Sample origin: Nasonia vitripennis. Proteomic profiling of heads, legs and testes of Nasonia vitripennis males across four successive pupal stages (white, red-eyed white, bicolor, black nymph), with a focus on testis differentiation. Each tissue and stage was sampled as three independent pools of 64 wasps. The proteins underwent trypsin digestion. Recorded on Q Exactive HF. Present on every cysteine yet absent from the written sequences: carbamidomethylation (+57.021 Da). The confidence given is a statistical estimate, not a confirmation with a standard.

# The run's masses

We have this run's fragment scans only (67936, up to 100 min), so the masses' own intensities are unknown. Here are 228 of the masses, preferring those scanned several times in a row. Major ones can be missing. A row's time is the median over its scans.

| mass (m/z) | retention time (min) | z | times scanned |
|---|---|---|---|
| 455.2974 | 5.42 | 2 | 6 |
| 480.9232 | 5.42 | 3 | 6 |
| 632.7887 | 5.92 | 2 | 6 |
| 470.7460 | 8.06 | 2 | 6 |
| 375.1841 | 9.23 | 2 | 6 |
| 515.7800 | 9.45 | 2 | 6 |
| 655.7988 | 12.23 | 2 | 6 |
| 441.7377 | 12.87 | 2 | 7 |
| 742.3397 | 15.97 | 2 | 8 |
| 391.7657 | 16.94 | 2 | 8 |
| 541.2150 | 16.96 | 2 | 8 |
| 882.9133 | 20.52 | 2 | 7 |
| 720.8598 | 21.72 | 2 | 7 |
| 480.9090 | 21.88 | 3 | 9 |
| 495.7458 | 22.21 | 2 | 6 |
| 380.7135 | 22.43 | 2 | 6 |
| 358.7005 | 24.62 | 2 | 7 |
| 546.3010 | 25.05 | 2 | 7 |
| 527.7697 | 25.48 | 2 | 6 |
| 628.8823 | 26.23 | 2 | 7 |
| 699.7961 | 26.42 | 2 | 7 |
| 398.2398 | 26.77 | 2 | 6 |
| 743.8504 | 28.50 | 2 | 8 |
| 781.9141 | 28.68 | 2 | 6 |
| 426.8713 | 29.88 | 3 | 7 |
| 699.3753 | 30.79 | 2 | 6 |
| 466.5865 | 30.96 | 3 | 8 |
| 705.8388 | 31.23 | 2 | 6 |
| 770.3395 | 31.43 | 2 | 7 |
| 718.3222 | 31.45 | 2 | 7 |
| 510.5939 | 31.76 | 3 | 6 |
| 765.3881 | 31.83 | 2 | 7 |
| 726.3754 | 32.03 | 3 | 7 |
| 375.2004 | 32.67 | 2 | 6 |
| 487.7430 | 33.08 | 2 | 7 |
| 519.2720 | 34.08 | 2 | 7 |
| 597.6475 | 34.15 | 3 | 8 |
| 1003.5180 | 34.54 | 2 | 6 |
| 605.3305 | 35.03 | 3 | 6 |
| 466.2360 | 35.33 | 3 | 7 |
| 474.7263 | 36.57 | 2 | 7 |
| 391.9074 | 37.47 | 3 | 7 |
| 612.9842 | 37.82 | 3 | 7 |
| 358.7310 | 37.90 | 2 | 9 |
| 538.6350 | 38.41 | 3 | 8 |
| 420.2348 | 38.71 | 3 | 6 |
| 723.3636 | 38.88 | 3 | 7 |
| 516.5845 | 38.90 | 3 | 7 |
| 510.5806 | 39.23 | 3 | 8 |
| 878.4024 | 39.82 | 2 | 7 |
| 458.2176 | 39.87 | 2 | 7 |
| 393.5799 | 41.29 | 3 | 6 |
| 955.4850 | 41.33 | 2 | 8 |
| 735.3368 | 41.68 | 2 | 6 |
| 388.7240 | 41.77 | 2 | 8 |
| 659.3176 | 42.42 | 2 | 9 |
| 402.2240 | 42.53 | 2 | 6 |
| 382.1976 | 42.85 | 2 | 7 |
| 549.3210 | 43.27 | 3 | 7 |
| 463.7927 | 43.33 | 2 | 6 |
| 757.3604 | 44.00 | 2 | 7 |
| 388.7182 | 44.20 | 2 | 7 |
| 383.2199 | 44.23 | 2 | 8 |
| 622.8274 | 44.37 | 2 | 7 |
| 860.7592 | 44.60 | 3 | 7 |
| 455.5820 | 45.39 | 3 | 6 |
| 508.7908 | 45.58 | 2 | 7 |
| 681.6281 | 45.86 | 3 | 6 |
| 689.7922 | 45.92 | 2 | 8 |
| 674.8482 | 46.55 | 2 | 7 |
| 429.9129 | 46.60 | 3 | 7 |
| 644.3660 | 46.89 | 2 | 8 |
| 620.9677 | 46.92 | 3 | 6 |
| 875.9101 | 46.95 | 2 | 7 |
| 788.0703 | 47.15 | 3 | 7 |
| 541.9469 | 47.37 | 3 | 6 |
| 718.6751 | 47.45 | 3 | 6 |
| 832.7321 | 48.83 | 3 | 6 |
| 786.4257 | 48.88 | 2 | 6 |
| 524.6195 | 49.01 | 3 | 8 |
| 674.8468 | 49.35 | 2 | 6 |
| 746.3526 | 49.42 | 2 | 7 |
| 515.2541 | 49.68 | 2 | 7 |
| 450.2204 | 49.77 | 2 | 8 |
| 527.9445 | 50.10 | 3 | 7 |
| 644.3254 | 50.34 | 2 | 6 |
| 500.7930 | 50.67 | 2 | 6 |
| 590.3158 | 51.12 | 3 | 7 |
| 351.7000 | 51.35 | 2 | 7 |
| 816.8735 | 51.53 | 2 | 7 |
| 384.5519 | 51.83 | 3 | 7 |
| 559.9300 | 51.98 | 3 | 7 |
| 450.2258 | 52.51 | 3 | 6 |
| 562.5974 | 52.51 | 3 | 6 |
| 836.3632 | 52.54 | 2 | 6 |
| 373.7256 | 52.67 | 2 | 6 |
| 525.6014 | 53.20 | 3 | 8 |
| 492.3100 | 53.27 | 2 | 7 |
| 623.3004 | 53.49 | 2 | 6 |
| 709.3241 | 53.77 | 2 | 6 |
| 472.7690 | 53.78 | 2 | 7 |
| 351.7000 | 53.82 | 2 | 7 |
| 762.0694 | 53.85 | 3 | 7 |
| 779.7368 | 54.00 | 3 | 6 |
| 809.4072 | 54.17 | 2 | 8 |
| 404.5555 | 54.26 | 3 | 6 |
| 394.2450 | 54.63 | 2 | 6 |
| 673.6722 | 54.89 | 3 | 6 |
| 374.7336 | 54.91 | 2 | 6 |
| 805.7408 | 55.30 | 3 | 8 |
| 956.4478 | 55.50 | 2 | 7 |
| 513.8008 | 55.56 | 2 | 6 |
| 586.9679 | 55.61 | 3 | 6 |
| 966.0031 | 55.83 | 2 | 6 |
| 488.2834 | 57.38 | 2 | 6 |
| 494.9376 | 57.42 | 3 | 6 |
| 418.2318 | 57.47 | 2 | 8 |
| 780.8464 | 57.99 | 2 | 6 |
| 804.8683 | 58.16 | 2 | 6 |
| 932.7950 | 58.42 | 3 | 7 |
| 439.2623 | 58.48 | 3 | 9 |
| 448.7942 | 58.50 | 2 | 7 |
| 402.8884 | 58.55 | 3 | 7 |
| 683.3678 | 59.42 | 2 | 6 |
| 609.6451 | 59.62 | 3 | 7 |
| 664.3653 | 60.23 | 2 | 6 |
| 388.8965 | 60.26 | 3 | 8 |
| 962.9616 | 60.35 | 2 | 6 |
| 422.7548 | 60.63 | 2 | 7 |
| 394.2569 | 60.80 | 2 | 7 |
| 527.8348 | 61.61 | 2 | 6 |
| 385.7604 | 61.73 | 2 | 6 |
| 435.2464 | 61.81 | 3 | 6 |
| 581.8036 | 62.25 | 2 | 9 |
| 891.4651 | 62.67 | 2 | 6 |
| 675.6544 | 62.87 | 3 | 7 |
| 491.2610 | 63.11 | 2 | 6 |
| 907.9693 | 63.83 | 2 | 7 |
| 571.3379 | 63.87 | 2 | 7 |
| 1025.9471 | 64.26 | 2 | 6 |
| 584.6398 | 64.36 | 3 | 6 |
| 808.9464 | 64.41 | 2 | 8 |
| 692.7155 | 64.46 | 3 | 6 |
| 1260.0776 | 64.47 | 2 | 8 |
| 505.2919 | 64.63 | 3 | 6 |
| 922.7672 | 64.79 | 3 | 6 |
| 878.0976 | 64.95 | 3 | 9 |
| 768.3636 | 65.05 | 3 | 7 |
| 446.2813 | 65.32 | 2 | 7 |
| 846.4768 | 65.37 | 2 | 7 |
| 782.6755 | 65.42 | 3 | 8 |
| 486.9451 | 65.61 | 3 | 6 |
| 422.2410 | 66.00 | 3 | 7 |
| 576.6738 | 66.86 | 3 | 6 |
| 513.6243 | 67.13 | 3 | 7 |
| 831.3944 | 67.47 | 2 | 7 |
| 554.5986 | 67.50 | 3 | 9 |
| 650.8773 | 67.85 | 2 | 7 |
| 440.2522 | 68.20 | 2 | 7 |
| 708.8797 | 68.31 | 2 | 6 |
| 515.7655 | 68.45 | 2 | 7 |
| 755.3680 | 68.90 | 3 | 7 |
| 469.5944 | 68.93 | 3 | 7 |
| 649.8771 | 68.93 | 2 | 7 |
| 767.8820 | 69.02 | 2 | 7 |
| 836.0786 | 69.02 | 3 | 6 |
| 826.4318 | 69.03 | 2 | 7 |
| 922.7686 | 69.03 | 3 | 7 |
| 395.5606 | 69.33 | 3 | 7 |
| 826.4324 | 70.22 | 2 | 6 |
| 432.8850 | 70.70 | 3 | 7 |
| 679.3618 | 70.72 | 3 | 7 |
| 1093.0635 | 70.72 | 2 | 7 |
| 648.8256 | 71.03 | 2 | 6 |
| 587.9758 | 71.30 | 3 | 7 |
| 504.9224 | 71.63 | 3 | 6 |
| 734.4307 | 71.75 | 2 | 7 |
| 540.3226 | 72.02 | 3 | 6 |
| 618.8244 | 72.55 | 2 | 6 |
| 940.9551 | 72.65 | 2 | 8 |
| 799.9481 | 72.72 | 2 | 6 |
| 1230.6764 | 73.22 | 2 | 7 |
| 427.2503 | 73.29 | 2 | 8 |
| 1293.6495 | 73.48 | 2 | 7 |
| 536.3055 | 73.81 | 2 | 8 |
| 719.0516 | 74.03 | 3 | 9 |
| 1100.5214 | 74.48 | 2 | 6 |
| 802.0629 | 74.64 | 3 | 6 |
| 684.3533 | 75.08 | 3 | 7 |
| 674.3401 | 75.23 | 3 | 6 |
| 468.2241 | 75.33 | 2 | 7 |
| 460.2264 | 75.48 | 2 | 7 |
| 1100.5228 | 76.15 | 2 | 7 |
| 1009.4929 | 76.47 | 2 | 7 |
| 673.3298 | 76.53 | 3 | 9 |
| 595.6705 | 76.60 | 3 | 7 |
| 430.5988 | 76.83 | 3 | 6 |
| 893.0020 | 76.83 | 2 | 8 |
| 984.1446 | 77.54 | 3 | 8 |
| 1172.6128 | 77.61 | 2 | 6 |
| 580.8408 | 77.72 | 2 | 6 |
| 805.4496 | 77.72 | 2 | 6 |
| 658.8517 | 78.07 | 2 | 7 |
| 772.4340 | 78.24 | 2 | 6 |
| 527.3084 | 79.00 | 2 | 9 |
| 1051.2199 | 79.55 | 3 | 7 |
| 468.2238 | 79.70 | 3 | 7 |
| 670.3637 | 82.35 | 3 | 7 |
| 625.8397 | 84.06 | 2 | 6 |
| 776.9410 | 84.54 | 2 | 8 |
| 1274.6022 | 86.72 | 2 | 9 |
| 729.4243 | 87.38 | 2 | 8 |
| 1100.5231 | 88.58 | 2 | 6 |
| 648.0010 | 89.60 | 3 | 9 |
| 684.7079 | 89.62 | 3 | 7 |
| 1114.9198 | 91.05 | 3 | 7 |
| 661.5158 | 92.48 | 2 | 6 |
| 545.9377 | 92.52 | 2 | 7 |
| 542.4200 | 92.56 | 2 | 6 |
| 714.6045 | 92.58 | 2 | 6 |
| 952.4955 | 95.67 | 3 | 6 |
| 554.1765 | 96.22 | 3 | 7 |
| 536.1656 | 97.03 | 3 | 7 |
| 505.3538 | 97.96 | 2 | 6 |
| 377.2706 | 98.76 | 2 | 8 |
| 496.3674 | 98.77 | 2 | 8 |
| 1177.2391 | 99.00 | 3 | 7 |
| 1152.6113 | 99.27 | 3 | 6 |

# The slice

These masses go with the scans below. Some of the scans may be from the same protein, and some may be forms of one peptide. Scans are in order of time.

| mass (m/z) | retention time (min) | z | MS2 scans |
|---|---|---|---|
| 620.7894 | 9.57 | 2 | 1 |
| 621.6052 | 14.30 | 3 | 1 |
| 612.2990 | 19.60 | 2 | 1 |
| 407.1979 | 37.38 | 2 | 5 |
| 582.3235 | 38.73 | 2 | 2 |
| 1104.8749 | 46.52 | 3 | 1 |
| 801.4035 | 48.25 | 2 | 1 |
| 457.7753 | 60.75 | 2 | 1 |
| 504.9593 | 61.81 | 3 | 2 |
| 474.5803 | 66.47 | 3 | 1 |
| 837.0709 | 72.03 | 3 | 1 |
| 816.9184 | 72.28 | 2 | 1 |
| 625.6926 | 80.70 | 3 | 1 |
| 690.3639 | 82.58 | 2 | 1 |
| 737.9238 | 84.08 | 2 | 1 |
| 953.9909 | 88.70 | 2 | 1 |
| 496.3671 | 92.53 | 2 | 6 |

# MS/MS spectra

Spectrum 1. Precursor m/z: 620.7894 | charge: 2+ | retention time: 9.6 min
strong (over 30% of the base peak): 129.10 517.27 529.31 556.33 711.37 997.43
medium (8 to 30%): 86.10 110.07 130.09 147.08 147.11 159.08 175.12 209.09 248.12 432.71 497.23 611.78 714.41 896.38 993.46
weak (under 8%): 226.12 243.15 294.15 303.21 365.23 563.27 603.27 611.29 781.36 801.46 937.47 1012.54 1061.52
Candidate sequences:
* NKTDNFNSSGR at M+1	0.99
Source protein: Nipped-B protein (A0A7M7IPF8)
Ions assigned: 175.12 (y_1), 781.36 (y_7), 896.38 (y_8), 997.43 (y_9), 563.27 (y_10^2), 243.15 (b_2), 226.12 (b_2-17), 611.29 (precursor-18^2), 611.78 (precursor-17^2)

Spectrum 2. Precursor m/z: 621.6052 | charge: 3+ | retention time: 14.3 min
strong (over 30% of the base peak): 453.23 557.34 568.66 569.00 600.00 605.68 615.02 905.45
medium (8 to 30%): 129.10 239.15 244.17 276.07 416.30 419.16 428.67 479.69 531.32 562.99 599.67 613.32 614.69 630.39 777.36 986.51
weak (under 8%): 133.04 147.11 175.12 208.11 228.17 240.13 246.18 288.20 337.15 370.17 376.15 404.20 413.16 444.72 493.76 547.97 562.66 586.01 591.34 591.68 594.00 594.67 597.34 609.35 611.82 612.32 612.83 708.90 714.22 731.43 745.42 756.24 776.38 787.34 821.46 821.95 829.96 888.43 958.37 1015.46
Candidate sequences: none found

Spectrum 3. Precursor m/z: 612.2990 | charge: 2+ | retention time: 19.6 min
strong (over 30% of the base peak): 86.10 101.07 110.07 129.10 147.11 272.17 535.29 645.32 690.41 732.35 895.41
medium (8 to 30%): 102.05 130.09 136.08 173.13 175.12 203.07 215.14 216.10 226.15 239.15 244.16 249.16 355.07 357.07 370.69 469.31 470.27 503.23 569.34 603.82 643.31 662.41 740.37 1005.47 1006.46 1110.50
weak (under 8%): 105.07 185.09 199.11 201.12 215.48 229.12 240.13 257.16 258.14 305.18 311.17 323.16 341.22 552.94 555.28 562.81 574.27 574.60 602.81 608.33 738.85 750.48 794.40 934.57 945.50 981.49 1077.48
Candidate sequences:
* ISQYSPNESAK	0.99
Source protein: Nipped-B protein (A0A7M7IPF8)
Ions assigned: 147.11 (y_1), 305.18 (y_3), 645.32 (y_6), 323.16 (y_6^2), 732.35 (y_7), 895.41 (y_8), 1110.50 (y_10), 201.12 (b_2), 1006.46 (b_9), 1077.48 (b_10), 129.10 (y_1-18), 130.09 (y_1-17), 1005.47 (y_9-18), 503.23 (y_9-18^2), 311.17 (b_3-18), 173.13 (a_2), 86.10 (imm. L/I), 101.07 (imm. Q), 102.05 (imm. E), 136.08 (imm. Y)

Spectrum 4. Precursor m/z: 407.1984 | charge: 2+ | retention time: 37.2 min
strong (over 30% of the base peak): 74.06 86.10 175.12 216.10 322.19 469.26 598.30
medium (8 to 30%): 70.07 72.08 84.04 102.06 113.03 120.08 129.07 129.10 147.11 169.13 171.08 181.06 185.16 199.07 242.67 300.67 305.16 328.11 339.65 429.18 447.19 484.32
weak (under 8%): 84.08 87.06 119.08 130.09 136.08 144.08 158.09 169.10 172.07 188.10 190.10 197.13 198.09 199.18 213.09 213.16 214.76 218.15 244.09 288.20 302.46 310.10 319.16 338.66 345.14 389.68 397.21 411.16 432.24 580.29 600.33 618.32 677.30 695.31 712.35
Candidate sequences: no confident match

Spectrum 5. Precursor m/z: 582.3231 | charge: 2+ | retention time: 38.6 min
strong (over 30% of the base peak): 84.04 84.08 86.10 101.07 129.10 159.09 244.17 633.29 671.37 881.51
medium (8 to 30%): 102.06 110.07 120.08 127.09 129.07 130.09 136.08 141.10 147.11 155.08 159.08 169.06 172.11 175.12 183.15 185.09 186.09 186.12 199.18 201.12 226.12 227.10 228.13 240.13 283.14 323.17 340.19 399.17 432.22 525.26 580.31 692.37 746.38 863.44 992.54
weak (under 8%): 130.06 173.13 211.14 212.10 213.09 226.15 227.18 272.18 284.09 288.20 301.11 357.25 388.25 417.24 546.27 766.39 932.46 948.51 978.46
Candidate sequences:
* GPQPLPADLQK	0.99
Source protein: Uncharacterized protein (100122875, A0A7M7INM5)
Ions assigned: 147.11 (y_1), 388.25 (y_3), 671.37 (y_6), 881.51 (y_8), 155.08 (b_2), 283.14 (b_3), 129.10 (y_1-18), 130.09 (y_1-17), 992.54 (y_9-17), 127.09 (a_2), 323.17 (internal-PQP), 525.26 (internal-PADLQ), 84.04 (imm. Q-17), 84.08 (imm. K-17), 86.10 (imm. L/I), 101.07 (imm. Q)

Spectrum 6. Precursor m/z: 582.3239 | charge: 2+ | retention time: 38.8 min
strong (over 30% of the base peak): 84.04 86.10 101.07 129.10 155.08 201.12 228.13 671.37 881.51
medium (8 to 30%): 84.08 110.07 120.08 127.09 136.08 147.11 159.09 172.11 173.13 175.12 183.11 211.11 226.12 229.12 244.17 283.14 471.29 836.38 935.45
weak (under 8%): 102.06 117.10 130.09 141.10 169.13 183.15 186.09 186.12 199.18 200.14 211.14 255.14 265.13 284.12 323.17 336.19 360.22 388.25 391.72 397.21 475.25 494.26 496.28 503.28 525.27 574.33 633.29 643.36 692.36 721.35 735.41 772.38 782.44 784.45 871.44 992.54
Same precursor as scan 5 and at about the same time. Recurring here: scan 5's b_2, b_3, y_1, y_3, y_6 and y_8.
Candidate sequences:
* GPQPLPADLQK	0.99
Source protein: Uncharacterized protein (100122875, A0A7M7INM5)
Ions assigned: 147.11 (y_1), 388.25 (y_3), 503.28 (y_4), 671.37 (y_6), 336.19 (y_6^2), 784.45 (y_7), 881.51 (y_8), 155.08 (b_2), 283.14 (b_3), 129.10 (y_1-18), 130.09 (y_1-17), 992.54 (y_9-17), 496.28 (y_9-18^2), 265.13 (b_3-18), 643.36 (b_7-18), 127.09 (a_2), 255.14 (a_3), 284.12 (internal-PAD), 323.17 (internal-PQP), 397.21 (internal-LPAD), 494.26 (internal-PLPAD), 525.27 (internal-PADLQ), 84.04 (imm. Q-17), 84.08 (imm. K-17), 86.10 (imm. L/I), 101.07 (imm. Q)

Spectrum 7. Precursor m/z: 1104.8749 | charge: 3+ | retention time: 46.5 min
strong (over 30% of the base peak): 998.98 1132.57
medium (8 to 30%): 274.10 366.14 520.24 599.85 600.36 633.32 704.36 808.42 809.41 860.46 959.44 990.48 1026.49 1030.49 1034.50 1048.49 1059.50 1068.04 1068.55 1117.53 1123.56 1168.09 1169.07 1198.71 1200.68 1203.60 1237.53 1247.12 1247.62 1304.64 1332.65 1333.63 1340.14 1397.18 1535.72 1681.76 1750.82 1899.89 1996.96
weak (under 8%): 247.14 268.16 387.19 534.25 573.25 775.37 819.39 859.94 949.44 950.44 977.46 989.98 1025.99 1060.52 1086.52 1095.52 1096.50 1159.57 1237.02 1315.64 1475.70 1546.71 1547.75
Candidate sequences: none found

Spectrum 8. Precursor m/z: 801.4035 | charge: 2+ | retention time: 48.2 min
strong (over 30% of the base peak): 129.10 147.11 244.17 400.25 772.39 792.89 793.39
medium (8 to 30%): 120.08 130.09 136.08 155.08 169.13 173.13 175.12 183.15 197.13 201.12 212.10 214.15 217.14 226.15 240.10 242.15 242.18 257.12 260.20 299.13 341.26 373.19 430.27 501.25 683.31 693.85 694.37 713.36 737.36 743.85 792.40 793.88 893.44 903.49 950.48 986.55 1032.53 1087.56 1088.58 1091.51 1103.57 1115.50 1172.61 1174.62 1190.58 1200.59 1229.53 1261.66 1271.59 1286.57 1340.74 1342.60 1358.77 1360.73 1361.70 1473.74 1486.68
Candidate sequences:
* KPWVCEENDALLK	0.99
Source protein: C-type lectin domain-containing protein (100119498, A0A7M7G1B6)
Ions assigned: 147.11 (y_1), 260.20 (y_2), 1091.51 (y_9), 1190.58 (y_10), 737.36 (y_12^2), 226.15 (b_2), 1229.53 (b_10), 1342.60 (b_11), 129.10 (y_1-18), 130.09 (y_1-17), 792.40 (precursor-18^2), 792.89 (precursor-17^2)
Looks chimeric with: KIVSSTGALSLDSVPK, charge 2, m/z 801.46; its peaks: 242.18 (b_2), 244.17 (y_2), 341.26 (b_3), 430.27 (y_4), 986.55 (y_10), 1174.62 (y_12), 1261.66 (y_13), 1360.73 (y_14)

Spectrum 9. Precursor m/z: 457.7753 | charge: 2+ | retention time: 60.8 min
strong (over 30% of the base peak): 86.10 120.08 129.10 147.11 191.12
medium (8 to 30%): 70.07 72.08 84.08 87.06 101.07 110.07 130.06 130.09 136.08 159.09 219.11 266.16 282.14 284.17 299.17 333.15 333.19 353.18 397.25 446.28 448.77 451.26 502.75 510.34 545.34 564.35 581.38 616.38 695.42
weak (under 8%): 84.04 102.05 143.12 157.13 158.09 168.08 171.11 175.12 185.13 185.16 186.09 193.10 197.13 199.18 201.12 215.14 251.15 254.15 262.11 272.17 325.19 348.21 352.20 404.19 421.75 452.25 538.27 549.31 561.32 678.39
Candidate sequences:
* QGLAVIWK	0.99
Source protein: Uncharacterized protein (100122875, A0A7M7INM5)
Ions assigned: 147.11 (y_1), 333.19 (y_2), 446.28 (y_3), 545.34 (y_4), 616.38 (y_5), 186.09 (b_2), 299.17 (b_3), 129.10 (y_1-18), 130.09 (y_1-17), 168.08 (b_2-18), 282.14 (b_3-17), 352.20 (b_4-18), 353.18 (b_4-17), 451.26 (b_5-18), 452.25 (b_5-17), 564.35 (b_6-18), 101.07 (a_1), 158.09 (a_2), 448.77 (precursor-18^2), 72.08 (imm. V), 84.04 (imm. Q-17), 84.08 (imm. K-17), 86.10 (imm. L/I), 159.09 (imm. W)

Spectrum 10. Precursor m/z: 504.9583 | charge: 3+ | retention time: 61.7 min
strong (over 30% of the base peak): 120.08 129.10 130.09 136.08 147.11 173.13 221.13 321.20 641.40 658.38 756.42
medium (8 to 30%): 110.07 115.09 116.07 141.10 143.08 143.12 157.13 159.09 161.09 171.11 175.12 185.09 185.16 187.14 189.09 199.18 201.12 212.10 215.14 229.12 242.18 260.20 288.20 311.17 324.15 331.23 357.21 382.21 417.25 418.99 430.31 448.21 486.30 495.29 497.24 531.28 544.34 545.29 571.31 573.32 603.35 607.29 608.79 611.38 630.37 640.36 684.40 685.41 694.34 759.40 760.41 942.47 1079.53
Candidate sequences:
* STLKDLVDPNVALK	0.99
Source protein: Motile sperm domain-containing protein 2 (A0A7M6UF45)
Ions assigned: 147.11 (y_1), 260.20 (y_2), 331.23 (y_3), 544.34 (y_5), 641.40 (y_6), 321.20 (y_6^2), 756.42 (y_7), 189.09 (b_2), 658.38 (b_6), 129.10 (y_1-18), 130.09 (y_1-17), 242.18 (y_2-18), 640.36 (b_6-18), 161.09 (a_2), 311.17 (internal-PNV), 357.21 (internal-LKD), 382.21 (internal-PNVA), 495.29 (internal-PNVAL)

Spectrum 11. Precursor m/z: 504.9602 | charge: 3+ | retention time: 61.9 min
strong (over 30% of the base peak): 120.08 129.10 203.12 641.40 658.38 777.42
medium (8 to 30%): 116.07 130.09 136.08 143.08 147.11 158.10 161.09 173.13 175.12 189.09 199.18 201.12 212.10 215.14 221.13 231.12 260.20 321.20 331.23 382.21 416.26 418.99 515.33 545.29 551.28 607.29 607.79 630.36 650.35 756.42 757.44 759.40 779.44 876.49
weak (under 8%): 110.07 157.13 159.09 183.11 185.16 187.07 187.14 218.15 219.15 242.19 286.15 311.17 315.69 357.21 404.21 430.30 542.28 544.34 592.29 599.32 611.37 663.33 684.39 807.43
The same precursor as scan 10 and at about the same time. Shared peaks include that scan's b_6, y_1, y_2, y_3, y_5, y_6, y_6^2 and y_7.
Candidate sequences:
* STLKDLVDPNVALK	0.99
Source protein: Motile sperm domain-containing protein 2 (A0A7M6UF45)
Ions assigned: 147.11 (y_1), 260.20 (y_2), 331.23 (y_3), 430.30 (y_4), 544.34 (y_5), 641.40 (y_6), 321.20 (y_6^2), 756.42 (y_7), 189.09 (b_2), 545.29 (b_5), 658.38 (b_6), 757.44 (b_7), 542.28 (b_10^2), 129.10 (y_1-18), 130.09 (y_1-17), 242.19 (y_2-18), 161.09 (a_2), 311.17 (internal-PNV), 357.21 (internal-LKD), 382.21 (internal-PNVA)
Looks chimeric with: MVFDVIQR, charge 2, m/z 504.27; its peaks: 175.12 (y_1), 231.12 (b_2), 416.26 (y_3), 515.33 (y_4), 630.36 (y_5), 777.42 (y_6), 876.49 (y_7)

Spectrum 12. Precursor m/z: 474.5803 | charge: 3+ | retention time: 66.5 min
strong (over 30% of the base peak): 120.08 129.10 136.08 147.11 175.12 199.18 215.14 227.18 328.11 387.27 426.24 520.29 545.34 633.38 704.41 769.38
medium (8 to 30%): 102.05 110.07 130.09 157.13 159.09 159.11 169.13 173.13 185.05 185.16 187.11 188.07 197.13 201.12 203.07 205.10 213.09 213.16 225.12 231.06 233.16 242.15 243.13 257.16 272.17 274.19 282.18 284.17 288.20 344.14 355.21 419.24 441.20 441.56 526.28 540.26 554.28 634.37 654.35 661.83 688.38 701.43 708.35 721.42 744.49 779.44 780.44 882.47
Candidate sequences:
* VPDDLLDDLAAHK	0.99
Source protein: Nicotinic acetylcholine receptor subunit alpha 2 (100123413, A0A7M7IUP4)
Ions assigned: 147.11 (y_1), 284.17 (y_2), 355.21 (y_3), 426.24 (y_4), 654.35 (y_6), 769.38 (y_7), 882.47 (y_8), 661.83 (y_12^2), 441.56 (y_12^3), 197.13 (b_2), 540.26 (b_5), 129.10 (y_1-18), 130.09 (y_1-17), 169.13 (a_2), 110.07 (imm. H)

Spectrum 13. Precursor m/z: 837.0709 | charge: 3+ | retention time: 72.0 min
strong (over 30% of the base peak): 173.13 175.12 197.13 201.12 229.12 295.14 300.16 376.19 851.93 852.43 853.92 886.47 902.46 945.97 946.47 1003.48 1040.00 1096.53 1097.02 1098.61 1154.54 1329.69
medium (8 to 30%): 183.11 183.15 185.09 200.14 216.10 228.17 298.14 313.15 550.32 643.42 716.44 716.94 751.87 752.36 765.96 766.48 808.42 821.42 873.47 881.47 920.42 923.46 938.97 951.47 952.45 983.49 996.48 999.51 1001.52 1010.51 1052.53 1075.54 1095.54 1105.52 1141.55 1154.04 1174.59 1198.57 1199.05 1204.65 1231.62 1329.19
Candidate sequences:
* IDAMSDAVSESIKEIHESTQYR	0.90
Source protein: Uncharacterized protein (100122875, A0A7M7INM5)
Ions assigned: 175.12 (y_1), 920.42 (y_7), 853.92 (y_14^2), 938.97 (y_16^2), 996.48 (y_17^2), 1040.00 (y_18^2), 1105.52 (y_19^2), 1198.57 (y_21^2), 229.12 (b_2), 300.16 (b_3), 1096.53 (y_19-18^2), 201.12 (a_2), 1097.02 (y_19-18^2 isotope)

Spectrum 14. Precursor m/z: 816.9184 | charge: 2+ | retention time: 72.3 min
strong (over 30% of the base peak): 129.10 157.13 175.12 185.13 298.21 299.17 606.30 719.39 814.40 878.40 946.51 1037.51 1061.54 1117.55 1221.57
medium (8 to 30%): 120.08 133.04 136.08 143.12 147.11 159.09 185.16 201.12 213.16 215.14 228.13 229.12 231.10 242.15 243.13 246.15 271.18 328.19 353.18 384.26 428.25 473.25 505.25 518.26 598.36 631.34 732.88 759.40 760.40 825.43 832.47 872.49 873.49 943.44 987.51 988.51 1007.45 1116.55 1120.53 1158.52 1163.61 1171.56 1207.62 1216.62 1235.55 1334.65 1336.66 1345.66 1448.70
Candidate sequences:
* LAGGICDNILTCVAR	0.90
Source protein: Phosphopantothenoylcysteine decarboxylase (A0A7M7QRM3)
Ions assigned: 175.12 (y_1), 246.15 (y_2), 505.25 (y_4), 606.30 (y_5), 719.39 (y_6), 832.47 (y_7), 946.51 (y_8), 1061.54 (y_9), 1221.57 (y_10), 1334.65 (y_11), 1448.70 (y_13), 185.13 (b_2), 242.15 (b_3), 299.17 (b_4), 157.13 (a_2), 271.18 (a_4), 228.13 (internal-GGI), 133.04 (imm. C(cam))
Looks chimeric with: LATEVEDLQLEVDR, charge 2, m/z 815.42; its peaks: 518.26 (y_4), 631.34 (y_5), 759.40 (y_6), 872.49 (y_7), 987.51 (y_8), 1116.55 (y_9)

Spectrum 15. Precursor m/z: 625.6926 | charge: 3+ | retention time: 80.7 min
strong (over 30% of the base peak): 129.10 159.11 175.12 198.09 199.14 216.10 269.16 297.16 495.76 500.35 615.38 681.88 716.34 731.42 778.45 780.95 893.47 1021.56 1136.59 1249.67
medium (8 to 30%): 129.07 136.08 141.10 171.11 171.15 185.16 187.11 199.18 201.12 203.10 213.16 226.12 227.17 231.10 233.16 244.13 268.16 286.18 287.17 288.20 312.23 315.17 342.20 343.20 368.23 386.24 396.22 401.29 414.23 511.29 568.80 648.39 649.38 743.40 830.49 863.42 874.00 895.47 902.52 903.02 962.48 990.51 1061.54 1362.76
Candidate sequences:
* AGSVVVLLDKDYDVLIR	0.99
Source protein: Uncharacterized protein (100122875, A0A7M7INM5)
Ions assigned: 175.12 (y_1), 288.20 (y_2), 401.29 (y_3), 500.35 (y_4), 615.38 (y_5), 778.45 (y_6), 893.47 (y_7), 1021.56 (y_8), 511.29 (y_8^2), 1136.59 (y_9), 568.80 (y_9^2), 1249.67 (y_10), 1362.76 (y_11), 681.88 (y_11^2), 731.42 (y_12^2), 780.95 (y_13^2), 830.49 (y_14^2), 874.00 (y_15^2), 902.52 (y_16^2), 129.07 (b_2), 216.10 (b_3), 315.17 (b_4), 414.23 (b_5), 198.09 (b_3-18), 297.16 (b_4-18), 396.22 (b_5-18), 287.17 (a_4), 386.24 (a_5), 159.11 (internal-SV-28), 171.15 (internal-VV-28), 185.16 (internal-VL-28), 187.11 (internal-SV), 199.14 (internal-VV), 199.18 (internal-LL-28), 213.16 (internal-VL), 227.17 (internal-LL), 244.13 (internal-DK), 268.16 (internal-SVV-18), 286.18 (internal-SVV), 312.23 (internal-VVL), 342.20 (internal-LLD), 343.20 (internal-GSVV), 136.08 (imm. Y), 903.02 (y_16^2 isotope)

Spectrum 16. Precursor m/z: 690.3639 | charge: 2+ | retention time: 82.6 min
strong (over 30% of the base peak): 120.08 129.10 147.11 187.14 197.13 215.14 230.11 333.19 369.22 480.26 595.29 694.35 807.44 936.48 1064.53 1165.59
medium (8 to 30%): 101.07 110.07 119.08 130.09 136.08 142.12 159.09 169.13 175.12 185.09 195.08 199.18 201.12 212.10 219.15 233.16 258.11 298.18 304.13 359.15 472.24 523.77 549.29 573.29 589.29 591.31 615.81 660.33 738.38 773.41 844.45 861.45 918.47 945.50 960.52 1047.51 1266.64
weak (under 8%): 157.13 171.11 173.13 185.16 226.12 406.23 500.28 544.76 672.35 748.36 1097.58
Candidate sequences:
* ITTQELVDFWK	0.99
Source protein: Motile sperm domain-containing protein 2 (A0A7M6UF45)
Ions assigned: 147.11 (y_1), 333.19 (y_2), 480.26 (y_3), 595.29 (y_4), 694.35 (y_5), 807.44 (y_6), 936.48 (y_7), 1064.53 (y_8), 1165.59 (y_9), 1266.64 (y_10), 215.14 (b_2), 573.29 (b_5), 129.10 (y_1-18), 130.09 (y_1-17), 918.47 (y_7-18), 1047.51 (y_8-17), 523.77 (y_8-18^2), 197.13 (b_2-18), 298.18 (b_3-18), 187.14 (a_2), 212.10 (internal-TQ-18), 230.11 (internal-TQ), 258.11 (internal-QE), 359.15 (internal-TQE), 472.24 (internal-TQEL), 101.07 (imm. Q), 120.08 (imm. F), 159.09 (imm. W)

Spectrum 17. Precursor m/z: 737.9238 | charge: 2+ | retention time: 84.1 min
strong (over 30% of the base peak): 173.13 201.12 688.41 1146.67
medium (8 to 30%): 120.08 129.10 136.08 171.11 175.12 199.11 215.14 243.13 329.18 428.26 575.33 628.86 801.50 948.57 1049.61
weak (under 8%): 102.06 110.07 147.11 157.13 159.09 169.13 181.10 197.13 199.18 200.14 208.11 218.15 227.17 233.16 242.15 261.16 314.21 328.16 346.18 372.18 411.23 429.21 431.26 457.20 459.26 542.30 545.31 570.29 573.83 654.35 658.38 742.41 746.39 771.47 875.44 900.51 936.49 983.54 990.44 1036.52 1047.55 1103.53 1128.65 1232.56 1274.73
Candidate sequences:
* SLQPTFIIFPGVR	0.99
Source protein: Uncharacterized protein (100122875, A0A7M7INM5)
Ions assigned: 175.12 (y_1), 428.26 (y_4), 575.33 (y_5), 688.41 (y_6), 801.50 (y_7), 948.57 (y_8), 1049.61 (y_9), 1146.67 (y_10), 1274.73 (y_11), 201.12 (b_2), 329.18 (b_3), 411.23 (y_4-17), 1128.65 (y_10-18), 628.86 (y_11-18^2), 173.13 (a_2), 171.11 (internal-PT-28), 181.10 (internal-PT-18), 199.11 (internal-PT), 199.18 (internal-II-28), 227.17 (internal-II), 233.16 (internal-FI-28), 242.15 (internal-LQ), 261.16 (internal-FI), 346.18 (internal-PTF), 459.26 (internal-PTFI), 120.08 (imm. F)

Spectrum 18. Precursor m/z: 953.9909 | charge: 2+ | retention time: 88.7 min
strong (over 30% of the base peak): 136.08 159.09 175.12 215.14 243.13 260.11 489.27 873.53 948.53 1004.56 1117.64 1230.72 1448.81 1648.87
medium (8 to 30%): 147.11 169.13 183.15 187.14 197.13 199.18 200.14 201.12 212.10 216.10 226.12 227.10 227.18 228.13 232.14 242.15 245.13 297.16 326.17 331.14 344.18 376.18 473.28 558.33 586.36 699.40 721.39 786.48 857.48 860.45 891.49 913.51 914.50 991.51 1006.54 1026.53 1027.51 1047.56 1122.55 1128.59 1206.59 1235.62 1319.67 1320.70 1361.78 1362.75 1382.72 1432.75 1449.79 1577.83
Candidate sequences:
* IETMLLDDFNLIINDK	0.99
Source protein: Calcium uniporter protein (A0A7M7Q1X6)
Ions assigned: 147.11 (y_1), 376.18 (y_3), 489.27 (y_4), 1206.59 (y_10), 1319.67 (y_11), 1432.75 (y_12), 243.13 (b_2), 344.18 (b_3), 326.17 (b_3-18), 215.14 (a_2)

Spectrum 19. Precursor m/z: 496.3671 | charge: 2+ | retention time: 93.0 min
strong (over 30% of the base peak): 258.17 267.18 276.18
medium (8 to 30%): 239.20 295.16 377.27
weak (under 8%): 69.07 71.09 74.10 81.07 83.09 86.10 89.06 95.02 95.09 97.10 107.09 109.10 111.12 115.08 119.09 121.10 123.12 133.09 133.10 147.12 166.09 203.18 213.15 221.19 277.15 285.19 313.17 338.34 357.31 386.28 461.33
Candidate sequences: not identified

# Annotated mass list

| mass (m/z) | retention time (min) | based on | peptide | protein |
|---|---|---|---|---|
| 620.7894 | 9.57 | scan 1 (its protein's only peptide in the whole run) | NKTDNFNSSGR at M+1 | Nipped-B protein (A0A7M7IPF8) (rests on one peptide) |
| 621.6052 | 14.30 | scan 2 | not assigned | - |
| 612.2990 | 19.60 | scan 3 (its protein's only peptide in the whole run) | ISQYSPNESAK | Nipped-B protein (A0A7M7IPF8) (rests on one peptide) |
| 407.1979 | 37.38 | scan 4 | not assigned | - |
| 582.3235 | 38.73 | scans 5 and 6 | GPQPLPADLQK | Uncharacterized protein (A0A7M7INM5) |
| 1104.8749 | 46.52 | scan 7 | not assigned | - |
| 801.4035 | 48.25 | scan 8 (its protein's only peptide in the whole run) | KPWVCEENDALLK | C-type lectin domain-containing protein (A0A7M7G1B6) (rests on one peptide) |
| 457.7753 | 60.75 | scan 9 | QGLAVIWK | Uncharacterized protein (A0A7M7INM5) |
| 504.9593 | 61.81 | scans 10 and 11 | STLKDLVDPNVALK | Motile sperm domain-containing protein 2 (A0A7M6UF45) |
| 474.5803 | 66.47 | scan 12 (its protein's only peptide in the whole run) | VPDDLLDDLAAHK | Nicotinic acetylcholine receptor subunit alpha 2 (A0A7M7IUP4) (rests on one peptide) |
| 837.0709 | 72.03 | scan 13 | IDAMSDAVSESIKEIHESTQYR | Uncharacterized protein (A0A7M7INM5) |
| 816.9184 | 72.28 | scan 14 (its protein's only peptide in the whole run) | LAGGICDNILTCVAR | Phosphopantothenoylcysteine decarboxylase (A0A7M7QRM3) (rests on one peptide) |
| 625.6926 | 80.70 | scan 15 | AGSVVVLLDKDYDVLIR | Uncharacterized protein (A0A7M7INM5) |
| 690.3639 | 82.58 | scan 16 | ITTQELVDFWK | Motile sperm domain-containing protein 2 (A0A7M6UF45) |
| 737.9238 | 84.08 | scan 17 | SLQPTFIIFPGVR | Uncharacterized protein (A0A7M7INM5) |
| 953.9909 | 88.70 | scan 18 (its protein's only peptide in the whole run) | IETMLLDDFNLIINDK | Calcium uniporter protein (A0A7M7Q1X6) (rests on one peptide) |
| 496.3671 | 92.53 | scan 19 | not assigned | - |

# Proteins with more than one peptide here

- Scans 1 and 3: 2 peptides of Nipped-B protein (A0A7M7IPF8). These scans cover residues 798-808 and 2119-2129 of its 2313 residues.
- Scans 5, 6, 9, 13, 15 and 17: 5 peptides of Uncharacterized protein (100122875, A0A7M7INM5). These scans cover residues 110-122, 245-255, 262-278, 289-296 and 375-396 of its 488 residues.
- Scans 10, 11 and 16: 2 peptides of Motile sperm domain-containing protein 2 (A0A7M6UF45). These scans cover residues 215-228 and 376-386 of its 500 residues.